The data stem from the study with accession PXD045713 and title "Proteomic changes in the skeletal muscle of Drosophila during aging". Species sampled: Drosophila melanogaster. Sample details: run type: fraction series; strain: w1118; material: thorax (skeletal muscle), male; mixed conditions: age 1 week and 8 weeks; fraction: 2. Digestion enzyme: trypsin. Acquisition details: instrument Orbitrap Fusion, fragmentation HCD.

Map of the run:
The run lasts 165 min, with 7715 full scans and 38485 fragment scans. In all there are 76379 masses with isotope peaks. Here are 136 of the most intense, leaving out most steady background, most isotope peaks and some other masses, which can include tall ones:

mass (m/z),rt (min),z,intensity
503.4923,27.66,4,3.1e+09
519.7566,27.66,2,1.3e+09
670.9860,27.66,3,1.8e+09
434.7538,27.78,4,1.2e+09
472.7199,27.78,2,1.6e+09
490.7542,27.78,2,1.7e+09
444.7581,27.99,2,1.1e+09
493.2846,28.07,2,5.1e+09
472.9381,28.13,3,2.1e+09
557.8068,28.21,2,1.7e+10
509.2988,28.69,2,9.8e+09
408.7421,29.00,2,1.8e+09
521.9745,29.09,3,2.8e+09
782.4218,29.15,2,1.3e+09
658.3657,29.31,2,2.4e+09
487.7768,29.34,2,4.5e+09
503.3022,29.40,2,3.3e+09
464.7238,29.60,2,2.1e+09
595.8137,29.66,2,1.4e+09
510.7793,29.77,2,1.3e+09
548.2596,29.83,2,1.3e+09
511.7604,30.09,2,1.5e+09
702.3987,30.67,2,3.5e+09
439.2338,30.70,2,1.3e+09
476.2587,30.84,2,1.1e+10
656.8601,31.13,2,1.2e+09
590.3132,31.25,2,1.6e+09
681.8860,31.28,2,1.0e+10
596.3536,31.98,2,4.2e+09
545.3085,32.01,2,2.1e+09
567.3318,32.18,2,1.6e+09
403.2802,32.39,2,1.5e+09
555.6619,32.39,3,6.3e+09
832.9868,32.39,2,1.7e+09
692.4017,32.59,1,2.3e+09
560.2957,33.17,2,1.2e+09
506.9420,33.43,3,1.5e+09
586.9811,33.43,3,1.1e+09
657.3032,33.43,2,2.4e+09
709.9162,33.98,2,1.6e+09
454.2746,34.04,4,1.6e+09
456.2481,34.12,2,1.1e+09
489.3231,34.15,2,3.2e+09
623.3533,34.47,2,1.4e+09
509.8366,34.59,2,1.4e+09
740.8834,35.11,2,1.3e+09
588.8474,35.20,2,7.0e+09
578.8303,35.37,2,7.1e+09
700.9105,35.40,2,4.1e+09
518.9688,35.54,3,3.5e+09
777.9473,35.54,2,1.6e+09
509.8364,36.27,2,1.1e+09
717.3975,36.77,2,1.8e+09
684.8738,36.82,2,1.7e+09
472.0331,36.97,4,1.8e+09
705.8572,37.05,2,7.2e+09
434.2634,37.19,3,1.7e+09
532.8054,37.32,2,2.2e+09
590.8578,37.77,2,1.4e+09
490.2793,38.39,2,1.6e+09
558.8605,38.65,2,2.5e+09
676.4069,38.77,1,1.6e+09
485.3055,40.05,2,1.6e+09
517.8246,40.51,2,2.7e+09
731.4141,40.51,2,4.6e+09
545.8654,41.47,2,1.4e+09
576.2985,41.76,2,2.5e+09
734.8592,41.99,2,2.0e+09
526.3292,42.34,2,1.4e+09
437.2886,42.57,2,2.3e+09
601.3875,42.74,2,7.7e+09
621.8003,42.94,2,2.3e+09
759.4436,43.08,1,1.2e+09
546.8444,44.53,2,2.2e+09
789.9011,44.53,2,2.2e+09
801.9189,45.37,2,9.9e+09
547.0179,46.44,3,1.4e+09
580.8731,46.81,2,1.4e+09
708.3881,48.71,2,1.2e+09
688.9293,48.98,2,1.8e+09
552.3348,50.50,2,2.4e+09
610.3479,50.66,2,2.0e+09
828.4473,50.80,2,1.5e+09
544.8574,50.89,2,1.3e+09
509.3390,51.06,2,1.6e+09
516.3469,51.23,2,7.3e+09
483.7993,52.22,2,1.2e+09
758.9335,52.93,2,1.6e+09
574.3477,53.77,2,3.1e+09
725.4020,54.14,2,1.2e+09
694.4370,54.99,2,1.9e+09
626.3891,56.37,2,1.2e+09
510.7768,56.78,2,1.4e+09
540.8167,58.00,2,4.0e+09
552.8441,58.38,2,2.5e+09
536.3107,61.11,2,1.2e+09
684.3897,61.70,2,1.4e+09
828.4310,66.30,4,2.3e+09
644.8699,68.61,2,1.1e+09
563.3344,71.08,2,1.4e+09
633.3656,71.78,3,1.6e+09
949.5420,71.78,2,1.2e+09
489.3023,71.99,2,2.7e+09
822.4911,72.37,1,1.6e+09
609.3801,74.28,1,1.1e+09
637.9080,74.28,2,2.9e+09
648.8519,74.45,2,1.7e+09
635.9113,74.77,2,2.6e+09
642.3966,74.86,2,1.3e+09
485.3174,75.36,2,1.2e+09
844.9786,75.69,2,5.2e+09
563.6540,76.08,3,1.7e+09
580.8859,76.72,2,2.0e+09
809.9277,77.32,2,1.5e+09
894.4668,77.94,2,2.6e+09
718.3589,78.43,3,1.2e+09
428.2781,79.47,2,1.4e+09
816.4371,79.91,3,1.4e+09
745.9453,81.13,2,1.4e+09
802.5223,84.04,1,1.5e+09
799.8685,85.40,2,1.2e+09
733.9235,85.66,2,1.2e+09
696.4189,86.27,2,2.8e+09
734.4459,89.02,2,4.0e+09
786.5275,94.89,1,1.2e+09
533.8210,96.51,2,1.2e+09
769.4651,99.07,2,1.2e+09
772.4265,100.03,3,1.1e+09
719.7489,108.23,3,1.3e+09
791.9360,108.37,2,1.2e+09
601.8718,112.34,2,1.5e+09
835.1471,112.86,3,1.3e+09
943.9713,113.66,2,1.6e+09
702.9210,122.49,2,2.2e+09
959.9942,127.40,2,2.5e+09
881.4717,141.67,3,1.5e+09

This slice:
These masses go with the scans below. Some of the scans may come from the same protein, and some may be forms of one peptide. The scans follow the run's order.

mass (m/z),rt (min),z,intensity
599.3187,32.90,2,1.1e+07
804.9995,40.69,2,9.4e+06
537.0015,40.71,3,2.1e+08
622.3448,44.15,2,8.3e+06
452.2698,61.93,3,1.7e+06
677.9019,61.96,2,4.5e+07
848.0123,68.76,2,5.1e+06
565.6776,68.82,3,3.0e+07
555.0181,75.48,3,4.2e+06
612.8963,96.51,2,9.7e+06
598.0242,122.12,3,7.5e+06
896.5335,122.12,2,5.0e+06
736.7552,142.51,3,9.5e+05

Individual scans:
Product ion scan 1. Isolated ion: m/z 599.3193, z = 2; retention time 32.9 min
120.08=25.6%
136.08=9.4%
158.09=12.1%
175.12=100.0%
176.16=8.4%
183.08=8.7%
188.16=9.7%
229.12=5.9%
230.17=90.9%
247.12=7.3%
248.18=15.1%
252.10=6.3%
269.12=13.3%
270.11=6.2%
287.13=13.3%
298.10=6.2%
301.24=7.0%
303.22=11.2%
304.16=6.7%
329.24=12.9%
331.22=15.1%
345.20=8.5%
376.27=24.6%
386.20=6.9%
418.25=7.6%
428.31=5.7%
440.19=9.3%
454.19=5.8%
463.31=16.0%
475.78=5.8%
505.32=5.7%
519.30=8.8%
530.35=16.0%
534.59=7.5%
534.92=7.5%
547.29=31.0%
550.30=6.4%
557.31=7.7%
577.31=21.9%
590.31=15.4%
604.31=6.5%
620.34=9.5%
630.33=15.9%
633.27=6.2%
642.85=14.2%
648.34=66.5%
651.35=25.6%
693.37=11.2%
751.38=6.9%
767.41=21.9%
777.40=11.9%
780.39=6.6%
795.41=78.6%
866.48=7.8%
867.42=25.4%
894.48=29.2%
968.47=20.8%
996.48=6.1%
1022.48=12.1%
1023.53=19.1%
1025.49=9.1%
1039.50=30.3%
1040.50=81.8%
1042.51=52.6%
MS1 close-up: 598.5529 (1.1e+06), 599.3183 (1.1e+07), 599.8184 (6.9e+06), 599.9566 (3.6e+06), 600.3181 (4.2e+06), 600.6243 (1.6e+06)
Peak labels:
  120.08 immonium F
  158.09 y1-NH3+
  175.12 y1+
  229.12 int VE
  230.17 cleaved tag
  287.13 y2-NH3+
  303.22 a1+
  304.16 y2+
  331.22 b1+
  386.20 y3-NH3+
  418.25 b2+
  519.30 a3+
  547.29 b3+
  550.30 y4+
  590.31 parent-H2O++
  620.34 a4+
  630.33 b4-H2O+
  648.34 b4+
  651.35 y5+
  767.41 a5+
  777.40 b5-H2O+
  780.39 y6+
  795.41 b5+
  866.48 a6+
  867.42 y7+
  894.48 b6+
  1023.53 b7+
Peptide candidates:
- [+229.1629]-TSETFVER (confidence 0.99)

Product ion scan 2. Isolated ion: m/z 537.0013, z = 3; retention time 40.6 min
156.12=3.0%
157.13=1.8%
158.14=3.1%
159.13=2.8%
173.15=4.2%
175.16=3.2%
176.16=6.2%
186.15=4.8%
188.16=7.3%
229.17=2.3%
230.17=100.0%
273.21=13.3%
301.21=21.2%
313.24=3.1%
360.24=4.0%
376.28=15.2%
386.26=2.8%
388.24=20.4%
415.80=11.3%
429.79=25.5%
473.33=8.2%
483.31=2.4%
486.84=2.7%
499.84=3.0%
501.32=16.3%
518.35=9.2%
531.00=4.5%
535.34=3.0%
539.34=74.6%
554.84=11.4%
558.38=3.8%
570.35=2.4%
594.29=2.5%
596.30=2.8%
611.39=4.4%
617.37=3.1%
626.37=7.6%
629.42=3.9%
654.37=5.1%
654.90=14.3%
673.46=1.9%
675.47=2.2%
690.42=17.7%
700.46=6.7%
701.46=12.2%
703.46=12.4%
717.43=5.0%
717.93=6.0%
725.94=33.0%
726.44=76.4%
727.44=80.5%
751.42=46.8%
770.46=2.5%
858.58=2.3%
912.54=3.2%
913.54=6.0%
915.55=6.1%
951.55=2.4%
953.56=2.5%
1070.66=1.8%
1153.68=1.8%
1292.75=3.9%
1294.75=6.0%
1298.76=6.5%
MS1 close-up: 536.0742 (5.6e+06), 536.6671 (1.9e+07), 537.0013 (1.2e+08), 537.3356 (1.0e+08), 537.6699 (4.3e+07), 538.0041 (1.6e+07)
Peak labels:
  230.17 cleaved tag
  273.21 a1+
  301.21 b1+
  360.24 a2+
  376.28 y1+
  388.24 b2+
  429.79 b4++
  473.33 a3+
  483.31 b3-H2O+
  501.32 b3+
  531.00 parent-H2O+++
  539.34 y2+
  554.84 y5++
  558.38 int SIK[+229.1629]
  570.35 int K[+229.1629]PD
  611.39 y6++
  617.37 b7++
  654.37 y3+
  654.90 y7++
  751.42 y4+
  858.58 b4+
  1070.66 b6+
Peptide candidates:
- [+229.1629]-ASIK[+229.1629]PDYK[+229.1629] (confidence 0.99)

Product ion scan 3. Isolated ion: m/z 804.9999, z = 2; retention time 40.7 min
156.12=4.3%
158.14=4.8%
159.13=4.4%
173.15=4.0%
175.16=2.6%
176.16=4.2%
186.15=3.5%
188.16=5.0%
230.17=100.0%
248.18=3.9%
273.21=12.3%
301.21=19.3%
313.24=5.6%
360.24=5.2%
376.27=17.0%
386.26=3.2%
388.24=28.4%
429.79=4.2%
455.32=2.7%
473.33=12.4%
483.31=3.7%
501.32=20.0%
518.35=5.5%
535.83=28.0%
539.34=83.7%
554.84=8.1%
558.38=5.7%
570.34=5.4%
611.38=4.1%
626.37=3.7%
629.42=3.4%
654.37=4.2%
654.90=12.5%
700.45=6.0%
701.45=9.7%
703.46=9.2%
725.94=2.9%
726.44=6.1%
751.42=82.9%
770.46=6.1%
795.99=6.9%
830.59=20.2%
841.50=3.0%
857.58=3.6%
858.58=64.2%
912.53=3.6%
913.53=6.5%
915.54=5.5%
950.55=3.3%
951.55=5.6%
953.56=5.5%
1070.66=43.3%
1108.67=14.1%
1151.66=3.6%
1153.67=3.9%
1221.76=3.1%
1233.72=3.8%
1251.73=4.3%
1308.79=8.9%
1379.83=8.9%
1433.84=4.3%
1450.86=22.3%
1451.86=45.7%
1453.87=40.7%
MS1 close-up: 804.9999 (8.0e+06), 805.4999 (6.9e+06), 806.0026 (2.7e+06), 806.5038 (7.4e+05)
Same neutral mass as scan 2, in a different charge state and at about the same time. Recurring here: that scan's b6+, y1+, y2+, y3+, y4+, y5++, y6++ and y7++.
Peak labels:
  230.17 cleaved tag
  273.21 a1+
  301.21 b1+
  360.24 a2+
  376.27 y1+
  388.24 b2+
  429.79 b4++
  455.32 int K[+229.1629]P
  473.33 a3+
  483.31 b3-H2O+
  501.32 b3+
  535.83 b6++
  539.34 y2+
  554.84 y5++
  558.38 int SIK[+229.1629]
  570.34 int K[+229.1629]PD
  611.38 y6++
  654.37 y3+
  654.90 y7++
  751.42 y4+
  795.99 parent-H2O++
  830.59 a4+
  858.58 b4+
  1070.66 b6+
  1108.67 y5+
  1221.76 y6+
  1233.72 b7+
  1308.79 y7+
Peptide candidates:
- [+229.1629]-ASIK[+229.1629]PDYK[+229.1629] (confidence 0.99)

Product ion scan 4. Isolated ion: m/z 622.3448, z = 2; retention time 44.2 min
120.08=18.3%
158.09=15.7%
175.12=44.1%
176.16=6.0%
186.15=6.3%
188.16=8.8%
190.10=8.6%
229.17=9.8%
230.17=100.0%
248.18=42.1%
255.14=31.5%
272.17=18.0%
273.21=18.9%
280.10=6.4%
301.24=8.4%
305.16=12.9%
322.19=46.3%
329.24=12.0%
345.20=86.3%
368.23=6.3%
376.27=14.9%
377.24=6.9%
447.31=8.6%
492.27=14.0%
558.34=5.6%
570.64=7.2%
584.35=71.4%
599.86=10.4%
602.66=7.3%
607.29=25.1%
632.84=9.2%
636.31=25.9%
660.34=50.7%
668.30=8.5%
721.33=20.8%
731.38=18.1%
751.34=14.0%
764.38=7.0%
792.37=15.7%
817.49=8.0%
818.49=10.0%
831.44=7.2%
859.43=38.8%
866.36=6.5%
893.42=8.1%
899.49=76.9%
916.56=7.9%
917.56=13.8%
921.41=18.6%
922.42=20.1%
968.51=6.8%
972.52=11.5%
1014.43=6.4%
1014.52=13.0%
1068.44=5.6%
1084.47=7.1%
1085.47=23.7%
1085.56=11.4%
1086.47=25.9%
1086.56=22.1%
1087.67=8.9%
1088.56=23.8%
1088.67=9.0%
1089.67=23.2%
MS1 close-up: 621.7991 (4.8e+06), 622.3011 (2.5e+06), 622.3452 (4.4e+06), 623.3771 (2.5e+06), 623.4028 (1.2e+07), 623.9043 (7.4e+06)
Peak labels:
  158.09 y1-NH3+
  175.12 y1+
  230.17 cleaved tag
  255.14 y2-NH3+
  272.17 y2+
  345.20 b1+
  368.23 y3-NH3+
  584.35 y5+
  660.34 b4+
  731.38 b5+
  831.44 a6+
  859.43 b6+
  899.49 y8+
  972.52 b7+
Peptide candidates:
- [+229.1629]-DSLDAQLPR (confidence 0.99)
Likely also present: [+229.1629]-FDDNAEFR, 2+, precursor 621.80. Ions: y2+ 322.19, b2+ 492.27, b3+ 607.29, y5+ 636.31, b4+ 721.33, y6+ 751.34, b5+ 792.37, y7+ 866.36, b6+ 921.41

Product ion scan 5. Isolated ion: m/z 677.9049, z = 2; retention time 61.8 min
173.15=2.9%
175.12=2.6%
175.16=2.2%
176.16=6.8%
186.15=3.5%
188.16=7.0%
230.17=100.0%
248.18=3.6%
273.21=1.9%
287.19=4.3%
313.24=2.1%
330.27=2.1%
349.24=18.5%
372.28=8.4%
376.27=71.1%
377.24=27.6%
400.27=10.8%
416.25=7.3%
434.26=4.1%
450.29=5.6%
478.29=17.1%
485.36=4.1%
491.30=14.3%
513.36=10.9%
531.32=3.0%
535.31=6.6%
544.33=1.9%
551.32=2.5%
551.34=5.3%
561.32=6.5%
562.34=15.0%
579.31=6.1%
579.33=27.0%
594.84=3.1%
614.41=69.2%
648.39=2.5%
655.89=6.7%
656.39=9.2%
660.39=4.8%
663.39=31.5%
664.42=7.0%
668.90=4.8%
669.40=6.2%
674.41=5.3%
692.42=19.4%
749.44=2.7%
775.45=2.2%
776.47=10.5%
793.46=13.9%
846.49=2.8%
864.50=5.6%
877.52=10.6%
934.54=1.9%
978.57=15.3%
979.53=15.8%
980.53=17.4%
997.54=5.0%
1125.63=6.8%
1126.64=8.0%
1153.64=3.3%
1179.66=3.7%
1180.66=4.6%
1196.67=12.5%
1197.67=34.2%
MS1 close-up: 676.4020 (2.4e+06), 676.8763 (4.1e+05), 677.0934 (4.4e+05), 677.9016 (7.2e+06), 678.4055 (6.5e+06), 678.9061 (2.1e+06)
Peak labels:
  230.17 cleaved tag
  349.24 a1+
  376.27 y1+
  377.24 b1+
  450.29 a2+
  478.29 b2+
  491.30 y2+
  544.33 y3-H2O+
  551.34 a3+
  561.32 b3-H2O+
  562.34 y3+
  579.33 b3+
  663.39 y4+
  664.42 a4+
  668.90 parent-H2O++
  669.40 parent-H2O++ 13C
  674.41 b4-H2O+
  692.42 b4+
  775.45 b5-H2O+
  776.47 y5+
  793.46 b5+
  846.49 b6-H2O+
  864.50 b6+
  877.52 y6+
  978.57 y7+
  979.53 b7+
  980.53 b7+ 13C
Peptide candidates:
- [+229.1629]-FTTITADK[+229.1629] (confidence 0.99)

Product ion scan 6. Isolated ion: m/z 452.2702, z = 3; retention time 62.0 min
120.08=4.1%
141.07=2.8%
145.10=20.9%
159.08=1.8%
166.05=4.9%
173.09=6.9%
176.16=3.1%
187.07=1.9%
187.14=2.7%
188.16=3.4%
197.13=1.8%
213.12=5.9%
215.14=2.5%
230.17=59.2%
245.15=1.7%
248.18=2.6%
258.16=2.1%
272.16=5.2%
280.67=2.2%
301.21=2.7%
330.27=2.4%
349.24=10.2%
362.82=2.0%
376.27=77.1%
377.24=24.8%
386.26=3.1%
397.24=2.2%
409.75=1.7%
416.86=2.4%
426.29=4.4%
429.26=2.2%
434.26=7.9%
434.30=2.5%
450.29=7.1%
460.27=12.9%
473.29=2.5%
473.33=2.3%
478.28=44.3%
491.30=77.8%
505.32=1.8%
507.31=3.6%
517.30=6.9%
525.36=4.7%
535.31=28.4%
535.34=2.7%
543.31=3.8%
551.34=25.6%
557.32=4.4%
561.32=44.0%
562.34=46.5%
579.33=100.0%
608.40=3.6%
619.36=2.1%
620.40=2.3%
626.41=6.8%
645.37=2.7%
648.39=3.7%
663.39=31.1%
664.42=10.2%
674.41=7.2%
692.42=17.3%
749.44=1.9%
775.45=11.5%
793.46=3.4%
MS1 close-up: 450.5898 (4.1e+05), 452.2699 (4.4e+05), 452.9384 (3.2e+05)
The same neutral mass as scan 5, at another charge and at about the same time. Recurring here: that scan's b2+, b3+, b4+, b5+, y1+, y2+, y3+ and y4+.
Peak labels:
  120.08 immonium F
  145.10 int TA-CO
  159.08 int AD-CO
  173.09 int TA
  187.07 int AD
  187.14 int TI-CO
  197.13 int TI-H2O
  215.14 int TI
  230.17 cleaved tag
  349.24 a1+
  376.27 y1+
  377.24 b1+
  450.29 a2+
  460.27 b2-H2O+
  473.29 y2-H2O+
  478.28 b2+
  491.30 y2+
  551.34 a3+
  561.32 b3-H2O+
  562.34 y3+
  579.33 b3+
  645.37 y4-H2O+
  663.39 y4+
  664.42 a4+
  674.41 b4-H2O+
  692.42 b4+
  775.45 b5-H2O+
  793.46 b5+
Peptide candidates:
- [+229.1629]-FTTITADK[+229.1629] (confidence 0.99)

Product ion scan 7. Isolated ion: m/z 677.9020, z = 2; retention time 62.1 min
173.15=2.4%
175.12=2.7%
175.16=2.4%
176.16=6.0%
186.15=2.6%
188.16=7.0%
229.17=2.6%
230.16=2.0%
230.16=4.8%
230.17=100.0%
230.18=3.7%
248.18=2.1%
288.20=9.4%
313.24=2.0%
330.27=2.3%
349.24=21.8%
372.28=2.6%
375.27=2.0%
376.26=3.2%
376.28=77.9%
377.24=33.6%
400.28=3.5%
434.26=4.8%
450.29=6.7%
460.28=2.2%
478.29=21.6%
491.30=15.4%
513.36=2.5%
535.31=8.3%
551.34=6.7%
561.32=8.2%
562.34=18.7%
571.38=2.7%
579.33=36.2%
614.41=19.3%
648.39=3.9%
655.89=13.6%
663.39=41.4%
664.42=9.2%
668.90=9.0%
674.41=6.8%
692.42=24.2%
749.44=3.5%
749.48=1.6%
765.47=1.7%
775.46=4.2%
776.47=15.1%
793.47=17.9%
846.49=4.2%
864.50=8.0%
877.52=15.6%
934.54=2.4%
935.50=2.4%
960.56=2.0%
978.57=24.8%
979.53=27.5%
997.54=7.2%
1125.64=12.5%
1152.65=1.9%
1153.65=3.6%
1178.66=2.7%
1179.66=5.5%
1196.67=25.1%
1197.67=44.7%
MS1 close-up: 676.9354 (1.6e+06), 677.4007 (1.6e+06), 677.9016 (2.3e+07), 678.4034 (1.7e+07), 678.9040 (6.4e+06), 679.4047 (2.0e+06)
Same neutral mass as scan 6, in a different charge state and at about the same time. The peaks in common include scan 6's b2+, b3+, b4+, b5+, y1+, y2+, y3+ and y4+.
Peak labels:
  230.17 cleaved tag
  349.24 a1+
  376.28 y1+
  377.24 b1+
  450.29 a2+
  460.28 b2-H2O+
  478.29 b2+
  491.30 y2+
  551.34 a3+
  561.32 b3-H2O+
  562.34 y3+
  579.33 b3+
  663.39 y4+
  664.42 a4+
  668.90 parent-H2O++
  674.41 b4-H2O+
  692.42 b4+
  765.47 a5+
  775.46 b5-H2O+
  776.47 y5+
  793.47 b5+
  846.49 b6-H2O+
  864.50 b6+
  877.52 y6+
  960.56 y7-H2O+
  978.57 y7+
  979.53 b7+
Peptide candidates:
- [+229.1629]-FTTITADK[+229.1629] (confidence 0.99)

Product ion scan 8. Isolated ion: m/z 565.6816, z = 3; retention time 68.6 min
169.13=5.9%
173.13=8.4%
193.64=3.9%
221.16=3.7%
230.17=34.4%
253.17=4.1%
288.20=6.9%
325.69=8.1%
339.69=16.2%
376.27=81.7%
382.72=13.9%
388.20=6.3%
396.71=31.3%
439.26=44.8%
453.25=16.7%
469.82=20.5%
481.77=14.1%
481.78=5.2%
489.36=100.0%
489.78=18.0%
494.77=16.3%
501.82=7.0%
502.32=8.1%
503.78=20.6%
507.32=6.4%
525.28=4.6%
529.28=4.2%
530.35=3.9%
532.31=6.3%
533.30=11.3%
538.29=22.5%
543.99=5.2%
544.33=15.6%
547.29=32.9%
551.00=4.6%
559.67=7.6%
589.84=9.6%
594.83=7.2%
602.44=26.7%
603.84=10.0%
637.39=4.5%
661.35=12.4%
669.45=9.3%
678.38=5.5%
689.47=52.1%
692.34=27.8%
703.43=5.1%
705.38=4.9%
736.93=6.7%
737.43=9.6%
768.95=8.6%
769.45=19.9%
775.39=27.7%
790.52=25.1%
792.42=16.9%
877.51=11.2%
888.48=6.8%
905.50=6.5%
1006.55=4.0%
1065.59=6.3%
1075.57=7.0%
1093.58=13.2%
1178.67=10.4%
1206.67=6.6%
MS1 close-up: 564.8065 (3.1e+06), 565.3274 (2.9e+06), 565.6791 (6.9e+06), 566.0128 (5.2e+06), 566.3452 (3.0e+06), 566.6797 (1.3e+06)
Peak labels:
  193.64 b1++
  230.17 cleaved tag
  339.69 b3++
  376.27 y1+
  388.20 b4-NH3++
  396.71 b4++
  453.25 b5++
  489.36 y2+
  494.77 b6-H2O++
  503.78 b6++
  532.31 b2-NH3+
  538.29 b7-H2O++
  547.29 b7++
  559.67 parent-H2O+++
  594.83 b8-H2O++
  602.44 y3+
  603.84 b8++
  661.35 b3-NH3+
  678.38 b3+
  689.47 y4+
  775.39 b4-NH3+
  790.52 y5+
  792.42 b4+
  877.51 a5+
  888.48 b5-NH3+
  905.50 b5+
  1006.55 b6+
  1065.59 a7+
  1075.57 b7-H2O+
  1093.58 b7+
  1178.67 a8+
  1206.67 b8+
Peptide candidates:
- [+229.1629]-RYENLTSIIK[+229.1629] (confidence 0.90)

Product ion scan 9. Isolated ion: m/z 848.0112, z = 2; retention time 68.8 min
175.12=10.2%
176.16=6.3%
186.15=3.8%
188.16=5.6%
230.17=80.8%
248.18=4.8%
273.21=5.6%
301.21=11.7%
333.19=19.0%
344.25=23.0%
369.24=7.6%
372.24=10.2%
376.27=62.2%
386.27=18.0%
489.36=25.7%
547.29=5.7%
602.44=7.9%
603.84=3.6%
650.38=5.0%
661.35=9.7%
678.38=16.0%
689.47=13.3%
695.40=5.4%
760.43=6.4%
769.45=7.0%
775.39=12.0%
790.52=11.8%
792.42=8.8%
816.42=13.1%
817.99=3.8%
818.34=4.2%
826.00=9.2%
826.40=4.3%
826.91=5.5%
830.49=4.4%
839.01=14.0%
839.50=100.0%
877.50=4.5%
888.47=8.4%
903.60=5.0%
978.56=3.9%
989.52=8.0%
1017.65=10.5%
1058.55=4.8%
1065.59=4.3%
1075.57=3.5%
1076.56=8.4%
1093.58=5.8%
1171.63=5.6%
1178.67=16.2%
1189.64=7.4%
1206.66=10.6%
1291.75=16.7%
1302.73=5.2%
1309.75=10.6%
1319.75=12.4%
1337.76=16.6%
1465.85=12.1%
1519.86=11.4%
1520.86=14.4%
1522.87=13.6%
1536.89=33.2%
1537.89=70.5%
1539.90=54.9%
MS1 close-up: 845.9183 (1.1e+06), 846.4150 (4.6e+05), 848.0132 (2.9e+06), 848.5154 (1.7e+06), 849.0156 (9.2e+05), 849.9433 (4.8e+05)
Same neutral mass as scan 8, in a different charge state and at about the same time. The peaks in common include that scan's b7++, b8+, b8++, y1+, y2+, y3+, y4+ and y5+.
Peak labels:
  230.17 cleaved tag
  376.27 y1+
  386.27 b1+
  489.36 y2+
  547.29 b7++
  602.44 y3+
  603.84 b8++
  650.38 a3+
  661.35 b3-NH3+
  678.38 b3+
  689.47 y4+
  775.39 b4-NH3+
  790.52 y5+
  792.42 b4+
  839.01 parent-H2O++
  839.50 parent-NH3++
  888.47 b5-NH3+
  903.60 y6+
  989.52 b6-NH3+
  1017.65 y7+
  1065.59 a7+
  1075.57 b7-H2O+
  1076.56 b7-NH3+
  1093.58 b7+
  1178.67 a8+
  1189.64 b8-NH3+
  1206.66 b8+
  1291.75 a9+
  1302.73 b9-NH3+
  1309.75 y9+
  1319.75 b9+
Peptide candidates:
- [+229.1629]-RYENLTSIIK[+229.1629] (confidence 0.99)

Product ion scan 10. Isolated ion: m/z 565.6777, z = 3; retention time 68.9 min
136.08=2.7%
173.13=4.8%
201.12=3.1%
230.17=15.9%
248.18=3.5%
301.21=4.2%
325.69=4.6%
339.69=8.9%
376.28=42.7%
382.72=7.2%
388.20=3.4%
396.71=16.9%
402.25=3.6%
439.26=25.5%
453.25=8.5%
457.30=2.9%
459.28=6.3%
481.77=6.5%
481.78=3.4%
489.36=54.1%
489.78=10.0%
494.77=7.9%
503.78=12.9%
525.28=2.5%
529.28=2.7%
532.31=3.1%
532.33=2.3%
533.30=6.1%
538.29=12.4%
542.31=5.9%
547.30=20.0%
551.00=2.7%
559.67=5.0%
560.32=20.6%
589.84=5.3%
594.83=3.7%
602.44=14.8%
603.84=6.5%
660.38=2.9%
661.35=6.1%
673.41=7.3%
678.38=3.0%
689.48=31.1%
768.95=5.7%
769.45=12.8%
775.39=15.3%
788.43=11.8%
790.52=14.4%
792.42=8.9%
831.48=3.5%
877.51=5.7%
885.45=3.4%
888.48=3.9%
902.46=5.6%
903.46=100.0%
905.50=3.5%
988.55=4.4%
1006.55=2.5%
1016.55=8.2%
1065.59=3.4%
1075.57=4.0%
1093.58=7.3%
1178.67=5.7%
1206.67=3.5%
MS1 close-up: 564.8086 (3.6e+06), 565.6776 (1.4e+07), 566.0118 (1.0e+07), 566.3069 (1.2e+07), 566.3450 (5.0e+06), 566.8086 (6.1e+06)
The same neutral mass as scan 9, in a different charge state and at about the same time. Recurring here: that scan's b7++, b8+, b8++, y1+, y2+, y3+, y4+ and y5+.
Peak labels:
  136.08 immonium Y
  173.13 int SI-CO
  201.12 int SI
  230.17 cleaved tag
  339.69 b3++
  376.28 y1+
  388.20 b4-NH3++
  396.71 b4++
  453.25 b5++
  489.36 y2+
  494.77 b6-H2O++
  503.78 b6++
  532.31 b2-NH3+
  538.29 b7-H2O++
  547.30 b7++
  559.67 parent-H2O+++
  594.83 b8-H2O++
  602.44 y3+
  603.84 b8++
  660.38 b9++
  661.35 b3-NH3+
  678.38 b3+
  689.48 y4+
  775.39 b4-NH3+
  790.52 y5+
  792.42 b4+
  877.51 a5+
  888.48 b5-NH3+
  905.50 b5+
  988.55 b6-H2O+
  1006.55 b6+
  1065.59 a7+
  1075.57 b7-H2O+
  1093.58 b7+
  1178.67 a8+
  1206.67 b8+
Peptide candidates:
- [+229.1629]-RYENLTSIIK[+229.1629] (confidence 0.99)

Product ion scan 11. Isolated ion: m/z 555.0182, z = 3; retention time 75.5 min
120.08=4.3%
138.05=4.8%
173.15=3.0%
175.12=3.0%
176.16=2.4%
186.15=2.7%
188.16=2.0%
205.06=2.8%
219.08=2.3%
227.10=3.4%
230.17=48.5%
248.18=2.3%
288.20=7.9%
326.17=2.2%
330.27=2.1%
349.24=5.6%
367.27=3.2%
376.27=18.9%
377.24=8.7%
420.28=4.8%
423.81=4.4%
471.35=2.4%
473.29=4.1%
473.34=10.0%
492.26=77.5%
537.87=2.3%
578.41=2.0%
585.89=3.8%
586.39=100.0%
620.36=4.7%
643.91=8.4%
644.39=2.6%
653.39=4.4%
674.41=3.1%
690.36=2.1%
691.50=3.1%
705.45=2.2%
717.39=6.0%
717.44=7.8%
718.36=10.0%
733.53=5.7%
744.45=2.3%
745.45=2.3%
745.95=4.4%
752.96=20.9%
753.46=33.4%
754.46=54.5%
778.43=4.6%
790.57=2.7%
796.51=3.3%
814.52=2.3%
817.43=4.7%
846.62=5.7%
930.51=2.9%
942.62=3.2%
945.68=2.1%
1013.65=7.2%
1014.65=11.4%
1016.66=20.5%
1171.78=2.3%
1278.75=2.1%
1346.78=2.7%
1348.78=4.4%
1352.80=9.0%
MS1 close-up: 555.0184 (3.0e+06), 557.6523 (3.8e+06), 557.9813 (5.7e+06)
Peak labels:
  120.08 immonium F
  227.10 int PE
  230.17 cleaved tag
  326.17 int PEV
  349.24 a1+
  367.27 y2++
  376.27 y1+
  377.24 b1+
  423.81 y3++
  471.35 int LK[+229.1629]
  473.34 y4++
  492.26 b2+
  537.87 y5++
  586.39 y6++
  643.91 y7++
  644.39 b7++
  690.36 a4+
  718.36 b4+
  733.53 y2+
  796.51 int PEVLK[+229.1629]
  817.43 b5+
  846.62 y3+
  930.51 b6+
  945.68 y4+
  1171.78 y6+
Peptide candidates:
- [+229.1629]-FDPEVLK[+229.1629]K[+229.1629] (confidence 0.99)

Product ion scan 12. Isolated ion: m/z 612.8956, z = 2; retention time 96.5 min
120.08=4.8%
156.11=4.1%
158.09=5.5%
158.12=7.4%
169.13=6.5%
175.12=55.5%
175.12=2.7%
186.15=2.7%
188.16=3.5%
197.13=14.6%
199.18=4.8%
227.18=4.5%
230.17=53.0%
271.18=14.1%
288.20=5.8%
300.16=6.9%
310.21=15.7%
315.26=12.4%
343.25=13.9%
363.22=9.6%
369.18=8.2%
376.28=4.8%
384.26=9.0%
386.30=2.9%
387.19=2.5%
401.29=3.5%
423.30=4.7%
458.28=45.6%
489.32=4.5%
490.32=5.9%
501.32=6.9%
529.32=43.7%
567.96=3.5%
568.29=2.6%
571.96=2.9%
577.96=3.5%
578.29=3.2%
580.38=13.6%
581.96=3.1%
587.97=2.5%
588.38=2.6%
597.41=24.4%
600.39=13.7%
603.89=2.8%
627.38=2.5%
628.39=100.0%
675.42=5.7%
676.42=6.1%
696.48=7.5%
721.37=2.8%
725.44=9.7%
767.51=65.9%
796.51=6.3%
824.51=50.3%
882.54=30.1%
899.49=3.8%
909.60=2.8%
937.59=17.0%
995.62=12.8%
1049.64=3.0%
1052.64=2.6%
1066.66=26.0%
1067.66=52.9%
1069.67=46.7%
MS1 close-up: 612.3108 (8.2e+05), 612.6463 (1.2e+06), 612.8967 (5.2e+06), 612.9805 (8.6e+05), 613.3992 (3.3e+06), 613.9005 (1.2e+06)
Peak labels:
  158.09 y1-NH3+
  169.13 int VP-CO
  175.12 y1+
  197.13 int VP
  199.18 int II-CO
  227.18 int II
  230.17 cleaved tag
  271.18 y2-NH3+
  288.20 y2+
  310.21 int PVI
  315.26 a1+
  343.25 b1+
  384.26 y7++
  401.29 y3+
  423.30 int PVII
  458.28 b2+
  501.32 a3+
  529.32 b3+
  580.38 y5-NH3+
  597.41 y5+
  600.39 a4+
  603.89 parent-H2O++
  628.39 b4+
  696.48 y6+
  725.44 b5+
  767.51 y7+
  796.51 a6+
  824.51 b6+
  882.54 y8+
  909.60 a7+
  937.59 b7+
Peptide candidates:
- [+229.1629]-LDAVPVIIR (confidence 0.99)

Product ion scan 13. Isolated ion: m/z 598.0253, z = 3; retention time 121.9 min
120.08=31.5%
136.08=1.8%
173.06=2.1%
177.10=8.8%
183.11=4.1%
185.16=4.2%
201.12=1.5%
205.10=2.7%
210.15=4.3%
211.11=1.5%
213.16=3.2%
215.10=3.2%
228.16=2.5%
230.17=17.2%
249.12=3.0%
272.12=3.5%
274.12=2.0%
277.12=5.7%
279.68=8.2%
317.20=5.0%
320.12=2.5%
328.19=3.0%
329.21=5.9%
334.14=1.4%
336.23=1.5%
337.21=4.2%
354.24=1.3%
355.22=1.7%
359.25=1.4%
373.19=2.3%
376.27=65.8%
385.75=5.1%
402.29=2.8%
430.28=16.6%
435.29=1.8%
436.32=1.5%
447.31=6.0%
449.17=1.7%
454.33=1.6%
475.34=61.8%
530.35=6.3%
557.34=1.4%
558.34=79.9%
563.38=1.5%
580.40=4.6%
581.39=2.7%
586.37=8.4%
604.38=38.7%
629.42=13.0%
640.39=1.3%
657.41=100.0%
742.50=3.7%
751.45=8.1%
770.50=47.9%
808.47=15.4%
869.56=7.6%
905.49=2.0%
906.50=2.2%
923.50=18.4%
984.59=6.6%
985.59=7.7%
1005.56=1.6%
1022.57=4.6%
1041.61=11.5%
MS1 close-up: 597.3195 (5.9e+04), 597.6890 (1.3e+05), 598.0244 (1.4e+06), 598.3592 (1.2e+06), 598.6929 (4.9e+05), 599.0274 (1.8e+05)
Peak labels:
  120.08 immonium F
  173.06 int DG
  177.10 int GF-CO
  185.16 int VL-CO
  205.10 int GF
  213.16 int VL
  215.10 int VD
  230.17 cleaved tag
  249.12 int FE-CO
  272.12 int VDG
  277.12 int FE
  317.20 b1+
  320.12 int DGF
  328.19 int LVD
  334.14 int GFE
  359.25 y1-NH3+
  376.27 y1+
  402.29 a2+
  430.28 b2+
  449.17 int DGFE
  475.34 y2+
  530.35 a3+
  558.34 b3+
  586.37 y3-H2O+
  604.38 y3+
  629.42 a4+
  640.39 b4-NH3+
  657.41 b4+
  742.50 a5+
  751.45 y4+
  770.50 b5+
  808.47 y5+
  869.56 b6+
  905.49 y6-H2O+
  906.50 y6-H2O+ 13C
  923.50 y6+
  984.59 b7+
  985.59 b7+ 13C
  1022.57 y7+
  1041.61 b8+
Peptide candidates:
- [+229.1629]-SLQVLVDGFEVK[+229.1629] (confidence 0.99)

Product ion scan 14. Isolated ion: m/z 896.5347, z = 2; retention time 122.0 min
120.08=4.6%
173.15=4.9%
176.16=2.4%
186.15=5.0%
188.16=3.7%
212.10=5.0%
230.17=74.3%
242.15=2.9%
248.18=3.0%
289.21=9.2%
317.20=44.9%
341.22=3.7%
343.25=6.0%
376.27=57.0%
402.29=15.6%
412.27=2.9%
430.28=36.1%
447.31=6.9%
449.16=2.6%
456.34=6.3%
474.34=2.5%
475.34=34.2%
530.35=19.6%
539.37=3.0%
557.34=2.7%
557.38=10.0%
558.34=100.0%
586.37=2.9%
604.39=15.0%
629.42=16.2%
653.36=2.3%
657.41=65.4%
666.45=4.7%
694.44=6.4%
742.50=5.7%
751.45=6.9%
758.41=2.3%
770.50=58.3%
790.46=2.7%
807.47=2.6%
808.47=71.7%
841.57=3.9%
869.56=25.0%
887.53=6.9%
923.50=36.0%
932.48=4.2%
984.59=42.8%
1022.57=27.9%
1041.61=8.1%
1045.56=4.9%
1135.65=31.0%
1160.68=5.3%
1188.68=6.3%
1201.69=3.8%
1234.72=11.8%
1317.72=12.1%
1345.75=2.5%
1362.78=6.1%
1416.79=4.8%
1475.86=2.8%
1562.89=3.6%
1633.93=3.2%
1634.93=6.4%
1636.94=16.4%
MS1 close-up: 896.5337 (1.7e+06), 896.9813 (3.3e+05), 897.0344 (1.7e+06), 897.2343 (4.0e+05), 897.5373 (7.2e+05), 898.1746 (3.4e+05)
Same neutral mass as scan 13, in a different charge state and at about the same time. Recurring here: scan 13's b8+, y1+, y2+, y3+, y4+, y5+, y6+ and y7+.
Peak labels:
  120.08 immonium F
  230.17 cleaved tag
  242.15 int LQ
  289.21 a1+
  317.20 b1+
  341.22 int LQV
  376.27 y1+
  402.29 a2+
  412.27 b2-H2O+
  430.28 b2+
  449.16 int DGFE
  475.34 y2+
  530.35 a3+
  558.34 b3+
  586.37 y3-H2O+
  604.39 y3+
  629.42 a4+
  657.41 b4+
  742.50 a5+
  751.45 y4+
  770.50 b5+
  790.46 y5-H2O+
  808.47 y5+
  841.57 a6+
  869.56 b6+
  887.53 parent-H2O++
  923.50 y6+
  984.59 b7+
  1022.57 y7+
  1041.61 b8+
  1135.65 y8+
  1160.68 a9+
  1188.68 b9+
  1234.72 y9+
  1317.72 b10+
  1345.75 y10-NH3+
  1362.78 y10+
  1416.79 b11+
  1475.86 y11+
Peptide candidates:
- [+229.1629]-SLQVLVDGFEVK[+229.1629] (confidence 0.99)

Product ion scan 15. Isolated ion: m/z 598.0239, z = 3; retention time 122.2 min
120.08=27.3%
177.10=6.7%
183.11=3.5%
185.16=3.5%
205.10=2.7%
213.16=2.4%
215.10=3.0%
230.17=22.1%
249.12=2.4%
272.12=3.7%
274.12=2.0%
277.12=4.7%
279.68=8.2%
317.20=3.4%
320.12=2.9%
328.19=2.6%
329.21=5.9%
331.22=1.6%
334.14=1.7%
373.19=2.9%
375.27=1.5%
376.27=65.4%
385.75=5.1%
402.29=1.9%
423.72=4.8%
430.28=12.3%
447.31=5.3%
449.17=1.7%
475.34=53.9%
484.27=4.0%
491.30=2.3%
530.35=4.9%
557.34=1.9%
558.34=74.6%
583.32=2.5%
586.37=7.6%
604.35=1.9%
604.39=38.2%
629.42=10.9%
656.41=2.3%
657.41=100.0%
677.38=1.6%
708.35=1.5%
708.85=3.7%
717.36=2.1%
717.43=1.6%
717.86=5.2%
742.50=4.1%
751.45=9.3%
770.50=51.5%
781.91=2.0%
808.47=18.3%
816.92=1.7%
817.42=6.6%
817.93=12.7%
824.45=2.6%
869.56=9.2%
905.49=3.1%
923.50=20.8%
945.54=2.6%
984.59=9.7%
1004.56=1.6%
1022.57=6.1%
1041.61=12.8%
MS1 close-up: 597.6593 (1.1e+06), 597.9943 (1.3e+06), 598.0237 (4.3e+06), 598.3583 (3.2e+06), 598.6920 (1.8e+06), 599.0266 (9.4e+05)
The same precursor as scan 13 and at about the same time. The peaks in common include scan 13's b8+, y1+, y2+, y3+, y4+, y5+, y6+ and y7+.
Peak labels:
  120.08 immonium F
  177.10 int GF-CO
  185.16 int VL-CO
  205.10 int GF
  213.16 int VL
  215.10 int VD
  230.17 cleaved tag
  249.12 int FE-CO
  272.12 int VDG
  277.12 int FE
  317.20 b1+
  320.12 int DGF
  328.19 int LVD
  334.14 int GFE
  376.27 y1+
  402.29 a2+
  430.28 b2+
  449.17 int DGFE
  475.34 y2+
  530.35 a3+
  558.34 b3+
  586.37 y3-H2O+
  604.39 y3+
  629.42 a4+
  657.41 b4+
  742.50 a5+
  751.45 y4+
  770.50 b5+
  808.47 y5+
  869.56 b6+
  905.49 y6-H2O+
  923.50 y6+
  984.59 b7+
  1004.56 y7-H2O+
  1022.57 y7+
  1041.61 b8+
Peptide candidates:
- [+229.1629]-SLQVLVDGFEVK[+229.1629] (confidence 0.99)

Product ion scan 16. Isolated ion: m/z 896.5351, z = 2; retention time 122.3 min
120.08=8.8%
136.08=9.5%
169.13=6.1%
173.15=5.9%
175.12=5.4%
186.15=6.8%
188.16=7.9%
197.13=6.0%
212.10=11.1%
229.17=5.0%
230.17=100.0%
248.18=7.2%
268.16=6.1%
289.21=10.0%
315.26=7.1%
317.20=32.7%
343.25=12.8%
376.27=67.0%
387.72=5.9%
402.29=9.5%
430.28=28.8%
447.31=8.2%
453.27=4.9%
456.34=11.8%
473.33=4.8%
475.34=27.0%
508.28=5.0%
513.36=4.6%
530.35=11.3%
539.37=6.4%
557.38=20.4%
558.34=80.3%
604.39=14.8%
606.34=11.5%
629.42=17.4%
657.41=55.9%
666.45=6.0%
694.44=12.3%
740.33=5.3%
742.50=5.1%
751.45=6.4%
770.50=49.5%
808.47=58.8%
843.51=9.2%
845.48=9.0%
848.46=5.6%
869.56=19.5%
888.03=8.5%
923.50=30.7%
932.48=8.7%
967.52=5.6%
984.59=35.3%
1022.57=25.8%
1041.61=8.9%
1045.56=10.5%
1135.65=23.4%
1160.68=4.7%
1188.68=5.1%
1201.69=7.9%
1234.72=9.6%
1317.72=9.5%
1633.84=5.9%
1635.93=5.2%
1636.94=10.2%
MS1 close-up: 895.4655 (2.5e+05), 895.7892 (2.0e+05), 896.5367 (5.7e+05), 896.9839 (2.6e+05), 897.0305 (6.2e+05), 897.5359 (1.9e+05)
Same precursor as scan 14 and at about the same time. Shared peaks include that scan's y2+, y3+, y4+, y5+, y6+, y7+, y8+ and y9+.
Peak labels:
  120.08 immonium F
  230.17 cleaved tag
  289.21 a1+
  317.20 b1+
  376.27 y1+
  402.29 a2+
  430.28 b2+
  475.34 y2+
  530.35 a3+
  558.34 b3+
  604.39 y3+
  629.42 a4+
  657.41 b4+
  742.50 a5+
  751.45 y4+
  770.50 b5+
  808.47 y5+
  869.56 b6+
  888.03 parent-NH3++
  923.50 y6+
  984.59 b7+
  1022.57 y7+
  1041.61 b8+
  1135.65 y8+
  1160.68 a9+
  1188.68 b9+
  1234.72 y9+
  1317.72 b10+
Peptide candidates:
- [+229.1629]-SLQVLVDGFEVK[+229.1629] (confidence 0.99)

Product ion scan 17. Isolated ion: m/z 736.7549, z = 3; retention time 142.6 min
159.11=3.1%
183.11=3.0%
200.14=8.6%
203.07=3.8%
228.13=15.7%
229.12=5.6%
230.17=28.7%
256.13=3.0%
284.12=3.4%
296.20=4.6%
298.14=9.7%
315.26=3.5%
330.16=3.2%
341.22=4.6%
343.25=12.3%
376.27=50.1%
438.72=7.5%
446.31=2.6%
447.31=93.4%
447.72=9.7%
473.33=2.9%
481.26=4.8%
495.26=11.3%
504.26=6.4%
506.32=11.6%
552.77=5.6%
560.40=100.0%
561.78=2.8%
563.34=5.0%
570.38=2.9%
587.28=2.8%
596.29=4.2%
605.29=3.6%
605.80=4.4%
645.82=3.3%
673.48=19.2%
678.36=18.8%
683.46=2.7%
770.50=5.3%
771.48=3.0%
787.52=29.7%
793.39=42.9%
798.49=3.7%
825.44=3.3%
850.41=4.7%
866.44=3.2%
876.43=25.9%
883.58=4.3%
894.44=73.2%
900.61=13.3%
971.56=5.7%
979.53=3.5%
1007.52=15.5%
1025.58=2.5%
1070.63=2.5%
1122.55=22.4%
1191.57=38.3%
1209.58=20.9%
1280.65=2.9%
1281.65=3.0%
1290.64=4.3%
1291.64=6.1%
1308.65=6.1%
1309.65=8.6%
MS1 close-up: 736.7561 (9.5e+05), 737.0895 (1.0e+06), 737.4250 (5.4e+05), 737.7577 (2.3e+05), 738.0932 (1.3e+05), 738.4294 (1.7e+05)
Peak labels:
  200.14 int LN-CO
  203.07 int DS
  228.13 int LN
  229.12 int LD
  230.17 cleaved tag
  315.26 a1+
  330.16 int DTL
  341.22 int LNI
  343.25 b1+
  376.27 y1+
  447.31 y2+
  506.32 b2+
  560.40 y3+
  563.34 b3+
  673.48 y4+
  678.36 b4+
  770.50 y5-NH3+
  787.52 y5+
  793.39 b5+
  866.44 a6+
  876.43 b6-H2O+
  883.58 y6-NH3+
  894.44 b6+
  900.61 y6+
  979.53 a7+
  1007.52 b7+
  1122.55 b8+
  1191.57 b9-H2O+
  1209.58 b9+
  1280.65 a10+
  1281.65 a10+ 13C
  1290.64 b10-H2O+
  1291.64 b10-H2O+ 13C
  1308.65 b10+
  1309.65 b10+ 13C
Peptide candidates:
- [+229.1629]-LYGDDTLDSVLNIIAK[+229.1629] (confidence 0.99)

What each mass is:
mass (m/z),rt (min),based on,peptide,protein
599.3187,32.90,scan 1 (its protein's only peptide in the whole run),[+229.1629]-TSETFVER,"Uncharacterized protein, isoform B (Q0KI25) (rests on one peptide)"
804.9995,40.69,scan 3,[+229.1629]-ASIK[+229.1629]PDYK[+229.1629],CG45078
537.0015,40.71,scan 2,[+229.1629]-ASIK[+229.1629]PDYK[+229.1629],CG45078
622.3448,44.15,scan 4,[+229.1629]-DSLDAQLPR,CG45078
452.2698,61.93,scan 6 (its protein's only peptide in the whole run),[+229.1629]-FTTITADK[+229.1629],CCS-RA (rests on one peptide)
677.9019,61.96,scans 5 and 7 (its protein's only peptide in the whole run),[+229.1629]-FTTITADK[+229.1629],CCS-RA (rests on one peptide)
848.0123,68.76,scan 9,[+229.1629]-RYENLTSIIK[+229.1629],eIF3c
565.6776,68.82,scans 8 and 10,[+229.1629]-RYENLTSIIK[+229.1629],eIF3c
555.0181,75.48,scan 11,[+229.1629]-FDPEVLK[+229.1629]K[+229.1629],eIF3c
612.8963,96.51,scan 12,[+229.1629]-LDAVPVIIR,Ranbp16
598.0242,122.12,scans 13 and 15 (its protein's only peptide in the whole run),[+229.1629]-SLQVLVDGFEVK[+229.1629],Hml (rests on one peptide)
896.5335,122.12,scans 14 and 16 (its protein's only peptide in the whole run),[+229.1629]-SLQVLVDGFEVK[+229.1629],Hml (rests on one peptide)
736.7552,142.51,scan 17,[+229.1629]-LYGDDTLDSVLNIIAK[+229.1629],Ranbp16

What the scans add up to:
- Scans 2, 3 and 4: 2 peptides of Uncharacterized protein CG45078 (CG45078, C0HK94). These scans cover residues 74-81 and 125-133 of its 163 residues.
- Scans 8, 9, 10 and 11: 2 peptides of Eukaryotic translation initiation factor 3 subunit C (eIF3c, A1ZAX1). These scans cover residues 51-60 and 491-498 of its 910 residues.
- Scans 12 and 17: 2 peptides of Ran-binding protein 16 (Ranbp16, Q9GQN0). These scans cover residues 414-422 and 849-864 of its 1098 residues.